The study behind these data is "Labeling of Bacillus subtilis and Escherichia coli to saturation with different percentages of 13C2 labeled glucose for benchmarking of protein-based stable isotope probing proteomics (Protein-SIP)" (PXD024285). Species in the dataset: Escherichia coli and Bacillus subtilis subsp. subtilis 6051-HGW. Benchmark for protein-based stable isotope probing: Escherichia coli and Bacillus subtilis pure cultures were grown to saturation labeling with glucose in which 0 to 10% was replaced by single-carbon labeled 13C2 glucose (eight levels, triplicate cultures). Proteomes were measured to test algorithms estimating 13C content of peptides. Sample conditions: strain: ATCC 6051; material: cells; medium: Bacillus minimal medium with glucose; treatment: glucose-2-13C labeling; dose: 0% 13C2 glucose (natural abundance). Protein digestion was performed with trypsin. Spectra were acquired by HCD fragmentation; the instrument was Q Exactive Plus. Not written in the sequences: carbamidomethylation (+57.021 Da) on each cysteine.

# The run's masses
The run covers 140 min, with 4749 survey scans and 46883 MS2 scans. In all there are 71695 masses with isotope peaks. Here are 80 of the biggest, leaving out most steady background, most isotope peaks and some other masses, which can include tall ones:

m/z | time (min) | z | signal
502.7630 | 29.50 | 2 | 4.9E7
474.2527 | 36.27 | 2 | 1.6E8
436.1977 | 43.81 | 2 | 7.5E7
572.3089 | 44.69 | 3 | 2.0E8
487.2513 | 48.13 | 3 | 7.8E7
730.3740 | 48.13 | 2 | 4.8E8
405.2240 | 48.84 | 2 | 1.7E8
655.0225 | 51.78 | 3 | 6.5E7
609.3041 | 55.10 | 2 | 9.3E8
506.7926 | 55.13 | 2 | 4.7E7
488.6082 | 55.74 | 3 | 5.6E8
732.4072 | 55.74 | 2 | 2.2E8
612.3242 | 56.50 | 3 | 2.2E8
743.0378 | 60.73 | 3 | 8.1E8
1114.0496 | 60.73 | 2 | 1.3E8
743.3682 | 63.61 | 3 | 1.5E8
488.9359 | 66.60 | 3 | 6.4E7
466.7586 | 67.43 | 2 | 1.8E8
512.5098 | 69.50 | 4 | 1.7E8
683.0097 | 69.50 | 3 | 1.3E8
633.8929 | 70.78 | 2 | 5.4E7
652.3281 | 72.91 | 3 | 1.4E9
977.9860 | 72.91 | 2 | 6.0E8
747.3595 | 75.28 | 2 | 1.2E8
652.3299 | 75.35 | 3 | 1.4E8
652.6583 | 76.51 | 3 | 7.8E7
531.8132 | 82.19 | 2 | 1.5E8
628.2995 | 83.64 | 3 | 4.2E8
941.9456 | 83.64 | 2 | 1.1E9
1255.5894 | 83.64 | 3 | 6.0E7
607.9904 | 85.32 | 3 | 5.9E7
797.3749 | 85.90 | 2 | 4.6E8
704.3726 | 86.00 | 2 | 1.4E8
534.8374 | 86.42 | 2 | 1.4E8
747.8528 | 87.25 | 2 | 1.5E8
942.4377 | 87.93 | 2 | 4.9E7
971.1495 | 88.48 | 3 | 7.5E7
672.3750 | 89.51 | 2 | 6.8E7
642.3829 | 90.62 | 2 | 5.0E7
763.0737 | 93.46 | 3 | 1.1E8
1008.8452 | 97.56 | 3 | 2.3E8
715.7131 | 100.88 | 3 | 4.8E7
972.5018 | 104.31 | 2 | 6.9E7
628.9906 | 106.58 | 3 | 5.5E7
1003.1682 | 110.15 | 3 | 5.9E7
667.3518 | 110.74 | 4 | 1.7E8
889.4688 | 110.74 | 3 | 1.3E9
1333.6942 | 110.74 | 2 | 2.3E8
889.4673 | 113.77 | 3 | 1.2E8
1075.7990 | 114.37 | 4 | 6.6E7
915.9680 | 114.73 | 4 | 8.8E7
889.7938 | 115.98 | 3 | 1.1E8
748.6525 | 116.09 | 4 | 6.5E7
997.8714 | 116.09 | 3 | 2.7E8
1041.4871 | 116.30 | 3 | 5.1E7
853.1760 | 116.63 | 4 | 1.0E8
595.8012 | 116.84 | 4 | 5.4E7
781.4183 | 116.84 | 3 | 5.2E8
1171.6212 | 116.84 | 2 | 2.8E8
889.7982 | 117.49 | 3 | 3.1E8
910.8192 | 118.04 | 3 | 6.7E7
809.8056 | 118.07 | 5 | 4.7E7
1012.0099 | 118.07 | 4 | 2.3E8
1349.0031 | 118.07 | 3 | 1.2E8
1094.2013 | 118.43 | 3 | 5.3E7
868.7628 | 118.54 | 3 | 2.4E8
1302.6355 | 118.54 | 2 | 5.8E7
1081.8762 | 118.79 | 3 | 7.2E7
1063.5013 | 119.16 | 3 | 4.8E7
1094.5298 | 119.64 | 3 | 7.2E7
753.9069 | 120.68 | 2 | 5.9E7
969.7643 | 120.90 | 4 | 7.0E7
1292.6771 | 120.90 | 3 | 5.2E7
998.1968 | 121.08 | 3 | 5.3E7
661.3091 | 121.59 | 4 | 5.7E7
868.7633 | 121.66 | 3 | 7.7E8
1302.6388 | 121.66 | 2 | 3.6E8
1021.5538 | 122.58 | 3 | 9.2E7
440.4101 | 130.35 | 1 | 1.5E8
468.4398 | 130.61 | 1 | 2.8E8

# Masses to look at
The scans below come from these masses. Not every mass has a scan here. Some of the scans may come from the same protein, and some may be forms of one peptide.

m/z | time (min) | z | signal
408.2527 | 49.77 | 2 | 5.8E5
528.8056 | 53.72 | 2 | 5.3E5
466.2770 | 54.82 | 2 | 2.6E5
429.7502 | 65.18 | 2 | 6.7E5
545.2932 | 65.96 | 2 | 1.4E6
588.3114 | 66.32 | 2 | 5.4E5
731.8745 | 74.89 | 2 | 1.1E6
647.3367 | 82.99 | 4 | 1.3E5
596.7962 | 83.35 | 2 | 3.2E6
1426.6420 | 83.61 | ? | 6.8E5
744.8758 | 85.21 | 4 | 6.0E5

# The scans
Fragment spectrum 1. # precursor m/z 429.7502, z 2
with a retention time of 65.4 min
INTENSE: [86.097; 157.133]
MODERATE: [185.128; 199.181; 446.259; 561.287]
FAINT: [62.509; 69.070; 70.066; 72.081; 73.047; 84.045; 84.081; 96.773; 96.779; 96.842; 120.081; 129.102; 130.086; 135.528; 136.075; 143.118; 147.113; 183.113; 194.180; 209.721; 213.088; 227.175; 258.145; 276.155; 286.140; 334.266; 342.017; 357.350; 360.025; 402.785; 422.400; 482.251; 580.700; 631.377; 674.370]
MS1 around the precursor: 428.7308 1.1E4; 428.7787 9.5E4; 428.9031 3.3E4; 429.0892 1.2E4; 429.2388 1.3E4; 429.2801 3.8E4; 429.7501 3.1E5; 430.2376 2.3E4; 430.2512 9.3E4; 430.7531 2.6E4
Possible identities: {"ALLDGIEK": "99%"}
Protein: Uncharacterized protein YqaP (yqaP, P45913)
Annotated peaks:
- 84.045: E-H2O immonium
- 84.081: K-NH3 immonium
- 86.097: L/I immonium
- 129.102: y1-H2O
- 130.086: y1-NH3
- 147.113: y1
- 157.133: a2
- 185.128: b2
- 199.181: int LL-CO
- 227.175: int LL
- 258.145: y2-H2O
- 276.155: y2
- 286.140: int LDG
- 446.259: y4
- 561.287: y5
- 674.370: y6

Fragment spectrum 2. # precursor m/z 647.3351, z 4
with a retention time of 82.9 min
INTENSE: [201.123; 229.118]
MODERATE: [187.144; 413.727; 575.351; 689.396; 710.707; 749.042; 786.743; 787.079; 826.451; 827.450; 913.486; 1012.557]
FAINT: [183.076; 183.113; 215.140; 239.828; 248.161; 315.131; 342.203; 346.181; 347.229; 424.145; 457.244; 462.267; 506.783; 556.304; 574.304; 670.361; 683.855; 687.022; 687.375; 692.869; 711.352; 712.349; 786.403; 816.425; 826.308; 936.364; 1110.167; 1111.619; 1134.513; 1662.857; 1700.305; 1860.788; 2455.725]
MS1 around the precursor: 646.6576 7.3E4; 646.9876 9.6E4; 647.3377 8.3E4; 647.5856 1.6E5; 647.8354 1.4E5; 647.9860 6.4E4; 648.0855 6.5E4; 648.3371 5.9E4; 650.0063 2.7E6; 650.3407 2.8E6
Possible identities: none found

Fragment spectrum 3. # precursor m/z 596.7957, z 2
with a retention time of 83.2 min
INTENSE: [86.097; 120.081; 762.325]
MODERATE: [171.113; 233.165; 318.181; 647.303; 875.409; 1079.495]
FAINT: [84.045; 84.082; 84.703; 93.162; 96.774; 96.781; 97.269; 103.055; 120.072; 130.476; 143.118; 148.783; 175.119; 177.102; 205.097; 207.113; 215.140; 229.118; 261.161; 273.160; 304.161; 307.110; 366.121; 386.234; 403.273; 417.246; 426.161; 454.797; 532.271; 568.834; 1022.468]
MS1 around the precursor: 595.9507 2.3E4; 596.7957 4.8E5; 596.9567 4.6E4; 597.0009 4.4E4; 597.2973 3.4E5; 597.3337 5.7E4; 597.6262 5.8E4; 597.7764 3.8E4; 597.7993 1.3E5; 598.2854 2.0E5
Possible identities: {"LGFLDDDIER": "99%"}
Protein: Uncharacterized protein YqaP (yqaP, P45913)
Annotated peaks:
- 84.045: E-H2O immonium
- 86.097: L/I immonium
- 120.081: F immonium
- 143.118: a2
- 171.113: b2
- 175.119: y1
- 177.102: int GF-CO
- 205.097: int GF
- 229.118: int LD
- 233.165: int FL-CO
- 261.161: int FL
- 304.161: y2
- 318.181: b3
- 417.246: y3
- 532.271: y4
- 647.303: y5
- 762.325: y6
- 875.409: y7
- 1022.468: y8
- 1079.495: y9

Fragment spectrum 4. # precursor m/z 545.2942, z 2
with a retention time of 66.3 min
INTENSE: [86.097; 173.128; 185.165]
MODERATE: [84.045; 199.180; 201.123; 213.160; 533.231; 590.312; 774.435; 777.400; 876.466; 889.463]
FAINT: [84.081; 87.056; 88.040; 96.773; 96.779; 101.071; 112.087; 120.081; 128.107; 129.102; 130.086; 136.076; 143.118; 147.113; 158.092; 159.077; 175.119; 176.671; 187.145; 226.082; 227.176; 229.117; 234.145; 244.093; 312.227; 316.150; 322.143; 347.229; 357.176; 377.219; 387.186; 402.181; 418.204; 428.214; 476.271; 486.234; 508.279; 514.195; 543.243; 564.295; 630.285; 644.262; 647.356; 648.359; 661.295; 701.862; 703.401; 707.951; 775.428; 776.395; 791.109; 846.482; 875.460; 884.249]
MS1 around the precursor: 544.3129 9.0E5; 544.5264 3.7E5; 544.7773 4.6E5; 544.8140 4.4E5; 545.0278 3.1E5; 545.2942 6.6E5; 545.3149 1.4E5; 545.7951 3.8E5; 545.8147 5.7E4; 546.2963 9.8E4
Possible identities: {"SLDAINELSK": "99%"}
Protein: Uncharacterized protein YqaP (yqaP, P45913)
Annotated peaks:
- 84.045: E-H2O immonium
- 84.081: K-NH3 immonium
- 86.097: L/I immonium
- 87.056: N immonium
- 88.040: D immonium
- 129.102: y1-H2O
- 130.086: y1-NH3
- 147.113: y1
- 173.128: a2
- 201.123: b2
- 226.082: int NE-H2O
- 229.117: int LD
- 234.145: y2
- 244.093: int NE
- 316.150: b3
- 347.229: y3
- 357.176: int INE
- 387.186: b4
- 428.214: int AINE
- 476.271: y4
- 590.312: y5
- 703.401: y6
- 774.435: y7
- 889.463: y8
Probable co-eluting peptide: VLVEGVNMVK [z=2] - b2 213.160, b3 312.227, y3 377.219, y6 647.356, y7 776.395, y8 875.460

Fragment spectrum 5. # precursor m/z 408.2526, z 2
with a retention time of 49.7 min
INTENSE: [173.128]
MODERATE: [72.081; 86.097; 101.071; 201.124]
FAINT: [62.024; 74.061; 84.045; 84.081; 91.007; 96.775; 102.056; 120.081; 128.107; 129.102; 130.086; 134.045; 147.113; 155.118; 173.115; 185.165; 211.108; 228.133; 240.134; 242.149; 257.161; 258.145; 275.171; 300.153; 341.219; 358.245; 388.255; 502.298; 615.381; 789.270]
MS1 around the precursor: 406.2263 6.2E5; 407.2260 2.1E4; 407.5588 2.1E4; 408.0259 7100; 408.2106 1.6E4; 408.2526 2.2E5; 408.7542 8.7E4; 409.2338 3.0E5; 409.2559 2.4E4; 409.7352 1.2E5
Possible identities: {"TVLNLQK": "99%"}
Protein: Uncharacterized protein YqaP (yqaP, P45913)
Annotated peaks:
- 72.081: V immonium
- 74.061: a1
- 84.045: Q-NH3 immonium
- 84.081: K-NH3 immonium
- 86.097: L/I immonium
- 101.071: Q immonium
- 129.102: y1-H2O
- 130.086: y1-NH3
- 147.113: y1
- 173.128: a2
- 201.124: b2
- 228.133: int LN
- 242.149: int LQ
- 257.161: y2-H2O
- 258.145: y2-NH3
- 275.171: y2
- 341.219: int LNL
- 388.255: y3
- 502.298: y4
- 615.381: y5

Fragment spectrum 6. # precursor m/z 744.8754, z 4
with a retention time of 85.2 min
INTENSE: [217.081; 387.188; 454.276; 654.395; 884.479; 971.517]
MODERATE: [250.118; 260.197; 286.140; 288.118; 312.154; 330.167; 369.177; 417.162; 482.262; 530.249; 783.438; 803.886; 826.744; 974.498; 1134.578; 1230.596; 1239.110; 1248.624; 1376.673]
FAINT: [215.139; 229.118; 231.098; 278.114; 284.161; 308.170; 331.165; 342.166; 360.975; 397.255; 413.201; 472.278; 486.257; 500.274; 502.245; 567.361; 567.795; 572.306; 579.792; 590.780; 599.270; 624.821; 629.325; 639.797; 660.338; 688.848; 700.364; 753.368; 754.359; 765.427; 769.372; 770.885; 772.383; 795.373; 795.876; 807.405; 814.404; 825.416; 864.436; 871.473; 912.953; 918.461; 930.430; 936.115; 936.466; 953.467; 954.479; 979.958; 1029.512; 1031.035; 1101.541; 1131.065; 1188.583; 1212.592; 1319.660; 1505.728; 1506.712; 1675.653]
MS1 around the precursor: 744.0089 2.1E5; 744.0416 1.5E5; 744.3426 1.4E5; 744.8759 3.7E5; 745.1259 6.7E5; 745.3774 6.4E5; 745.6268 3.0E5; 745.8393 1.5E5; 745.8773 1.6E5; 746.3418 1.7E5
Possible identities: {"GIDTITDAEIKNVTEGANYSTESIGHIK": "99%"}
Protein: Uncharacterized protein YqaP (yqaP, P45913)
Annotated peaks:
- 215.139: int TI
- 217.081: int DT
- 229.118: int ID
- 231.098: int TE
- 250.118: int NY-CO
- 260.197: y2
- 278.114: int NY
- 286.140: b3
- 288.118: int TDA
- 308.170: int IGH
- 312.154: int IDT-H2O
- 330.167: int IDT
- 369.177: b4-H2O
- 387.188: b4
- 397.255: y3
- 417.162: int TDAE
- 454.276: y4
- 472.278: a5
- 482.262: b5-H2O
- 486.257: y9 2+
- 500.274: b5
- 567.361: y5
- 567.795: y10 2+
- 624.821: y11 2+
- 654.395: y6
- 660.338: y12 2+
- 688.848: y13 2+
- 753.368: y14 2+
- 765.427: y7-H2O
- 769.372: b8-H2O
- 783.438: y7
- 795.373: y15-NH3 2+
- 795.876: y15-NH3 2+ isotope
- 803.886: y15 2+
- 884.479: y8
- 912.953: b18-H2O 2+
- 936.115: y26 3+
- 954.479: y9-NH3
- 971.517: y9
- 974.498: y18 2+
- 1029.512: b10
- 1031.035: y19 2+
- 1131.065: y21 2+
- 1134.578: y10
- 1188.583: y22 2+
- 1230.596: y11-H2O
- 1239.110: y23 2+
- 1248.624: y11
- 1319.660: y12
- 1376.673: y13
- 1505.728: y14

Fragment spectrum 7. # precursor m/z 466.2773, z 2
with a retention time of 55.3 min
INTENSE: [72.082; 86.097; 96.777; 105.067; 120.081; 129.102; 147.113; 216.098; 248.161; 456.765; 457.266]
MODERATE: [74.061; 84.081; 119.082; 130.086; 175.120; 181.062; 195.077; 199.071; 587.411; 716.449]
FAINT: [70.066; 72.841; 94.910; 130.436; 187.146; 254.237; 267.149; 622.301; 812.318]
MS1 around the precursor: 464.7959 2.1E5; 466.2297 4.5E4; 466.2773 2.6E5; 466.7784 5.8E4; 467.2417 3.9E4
Possible identities: {"SQELLITK": "98%"}
Protein: Uncharacterized protein YqaP (yqaP, P45913)
Annotated peaks:
- 74.061: T immonium
- 84.081: K-NH3 immonium
- 86.097: L/I immonium
- 129.102: y1-H2O
- 130.086: y1-NH3
- 147.113: y1
- 199.071: b2-NH3
- 216.098: b2
- 248.161: y2
- 457.266: parent-H2O 2+
- 587.411: y5
- 716.449: y6

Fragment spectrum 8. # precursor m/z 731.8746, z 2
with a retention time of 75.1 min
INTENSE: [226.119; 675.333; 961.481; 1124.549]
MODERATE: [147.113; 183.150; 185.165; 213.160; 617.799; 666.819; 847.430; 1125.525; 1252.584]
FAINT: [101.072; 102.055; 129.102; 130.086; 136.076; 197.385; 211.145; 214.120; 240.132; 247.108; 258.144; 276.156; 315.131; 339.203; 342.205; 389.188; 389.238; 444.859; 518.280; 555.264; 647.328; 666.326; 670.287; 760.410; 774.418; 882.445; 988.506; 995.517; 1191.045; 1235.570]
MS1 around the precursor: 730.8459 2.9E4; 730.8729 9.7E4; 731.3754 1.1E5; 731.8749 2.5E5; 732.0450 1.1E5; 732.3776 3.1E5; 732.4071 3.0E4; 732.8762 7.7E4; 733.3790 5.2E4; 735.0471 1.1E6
Possible identities: {"LPQYNSLEELEK": "99%"}
Protein: Uncharacterized protein YqaP (yqaP, P45913)
Annotated peaks:
- 101.072: Q immonium
- 102.055: E immonium
- 129.102: y1-H2O
- 130.086: y1-NH3
- 136.076: Y immonium
- 147.113: y1
- 183.150: a2
- 211.145: b2
- 226.119: int PQ
- 258.144: y2-H2O
- 276.156: y2
- 339.203: b3
- 389.238: y3
- 518.280: y4
- 617.799: y10-H2O 2+
- 647.328: y5
- 666.326: y11-H2O 2+
- 666.819: y11-NH3 2+
- 675.333: y11 2+
- 760.410: y6
- 847.430: y7
- 961.481: y8
- 1124.549: y9
- 1235.570: y10-NH3

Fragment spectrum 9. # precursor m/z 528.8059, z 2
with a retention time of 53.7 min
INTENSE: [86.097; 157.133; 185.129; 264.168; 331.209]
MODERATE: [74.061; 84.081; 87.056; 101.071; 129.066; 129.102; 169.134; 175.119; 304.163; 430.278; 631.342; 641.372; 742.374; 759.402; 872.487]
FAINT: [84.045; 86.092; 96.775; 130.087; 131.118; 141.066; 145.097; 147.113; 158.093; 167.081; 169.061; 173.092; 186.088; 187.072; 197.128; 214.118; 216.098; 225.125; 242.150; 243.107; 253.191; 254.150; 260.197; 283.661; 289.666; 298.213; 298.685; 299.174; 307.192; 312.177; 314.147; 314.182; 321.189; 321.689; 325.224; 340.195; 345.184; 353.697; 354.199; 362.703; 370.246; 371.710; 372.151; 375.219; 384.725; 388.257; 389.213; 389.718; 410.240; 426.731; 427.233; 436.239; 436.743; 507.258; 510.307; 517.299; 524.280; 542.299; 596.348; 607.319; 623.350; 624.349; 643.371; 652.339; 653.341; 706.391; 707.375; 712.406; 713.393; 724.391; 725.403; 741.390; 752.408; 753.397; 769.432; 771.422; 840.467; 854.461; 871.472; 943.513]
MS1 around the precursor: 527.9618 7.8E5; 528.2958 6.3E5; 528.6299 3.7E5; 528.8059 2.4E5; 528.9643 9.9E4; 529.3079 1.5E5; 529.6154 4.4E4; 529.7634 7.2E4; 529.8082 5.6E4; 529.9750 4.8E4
Possible identities: {"LALQNEQLK": "99%"}
Protein: Uncharacterized protein YqaP (yqaP, P45913)
Annotated peaks:
- 84.045: E-H2O immonium
- 84.081: K-NH3 immonium
- 86.097: L/I immonium
- 87.056: N immonium
- 101.071: Q immonium
- 129.102: y1-H2O
- 130.087: y1-NH3
- 147.113: y1
- 157.133: a2
- 185.129: b2
- 260.197: y2
- 298.213: b3
- 370.246: y3-H2O
- 372.151: int QNE
- 388.257: y3
- 427.233: int ALQN
- 436.743: y7 2+
- 517.299: y4
- 631.342: y5
- 652.339: b6-NH3
- 741.390: y6-H2O
- 742.374: y6-NH3
- 759.402: y6
- 872.487: y7
- 943.513: y8
Probable co-eluting peptide: EGLKNVTAGANPVGVR [z=3] - y1 175.119, b2 187.072, y3 331.209, y4 430.278, y6 641.372, y7 712.406, y8 769.432, y9 840.467

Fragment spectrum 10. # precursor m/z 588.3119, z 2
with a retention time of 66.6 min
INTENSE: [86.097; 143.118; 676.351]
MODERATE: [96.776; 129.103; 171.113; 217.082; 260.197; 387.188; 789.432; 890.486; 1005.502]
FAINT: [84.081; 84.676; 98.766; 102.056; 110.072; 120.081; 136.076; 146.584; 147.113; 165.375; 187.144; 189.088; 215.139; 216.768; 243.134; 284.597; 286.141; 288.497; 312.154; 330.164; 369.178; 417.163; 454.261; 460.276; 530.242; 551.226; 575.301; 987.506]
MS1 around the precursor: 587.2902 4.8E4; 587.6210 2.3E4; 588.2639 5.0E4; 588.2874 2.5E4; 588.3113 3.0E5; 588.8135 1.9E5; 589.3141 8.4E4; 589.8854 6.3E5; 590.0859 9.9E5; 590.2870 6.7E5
Compared with scan 6, the neutral mass is about 1800.86 Da lighter. Recurring here: that scan's b3, b4 and y2.
Possible identities: {"GIDTITDAEIK": "99%"}
Protein: Uncharacterized protein YqaP (yqaP, P45913)
Annotated peaks:
- 84.081: K-NH3 immonium
- 86.097: L/I immonium
- 102.056: E immonium
- 129.103: y1-H2O
- 143.118: a2
- 147.113: y1
- 171.113: b2
- 187.144: int TI-CO
- 189.088: int DT-CO
- 215.139: int TI
- 217.082: int DT
- 243.134: int EI
- 260.197: y2
- 286.141: b3
- 330.164: y6-NH3 2+
- 369.178: b4-H2O
- 387.188: b4
- 417.163: int TDAE
- 460.276: y4
- 575.301: y5
- 676.351: y6
- 789.432: y7
- 890.486: y8
- 987.506: y9-H2O
- 1005.502: y9

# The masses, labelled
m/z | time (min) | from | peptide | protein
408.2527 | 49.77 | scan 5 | TVLNLQK | yqaP
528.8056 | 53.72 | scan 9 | LALQNEQLK | yqaP
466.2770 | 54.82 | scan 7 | SQELLITK | yqaP
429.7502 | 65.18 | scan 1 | ALLDGIEK | yqaP
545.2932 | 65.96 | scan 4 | SLDAINELSK | yqaP
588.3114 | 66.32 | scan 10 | GIDTITDAEIK | yqaP
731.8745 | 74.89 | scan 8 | LPQYNSLEELEK | yqaP
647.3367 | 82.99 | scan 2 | no label | -
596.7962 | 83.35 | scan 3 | LGFLDDDIER | yqaP
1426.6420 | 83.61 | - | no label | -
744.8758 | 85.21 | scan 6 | GIDTITDAEIKNVTEGANYSTESIGHIK | yqaP

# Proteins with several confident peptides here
- Scans 1, 3, 4, 5, 6, 7, 8, 9 and 10: 9 peptides of Uncharacterized protein YqaP (yqaP, P45913). These scans cover residues 31-57, 118-129, 190-197, 203-211 and 219-254 of its 309 residues.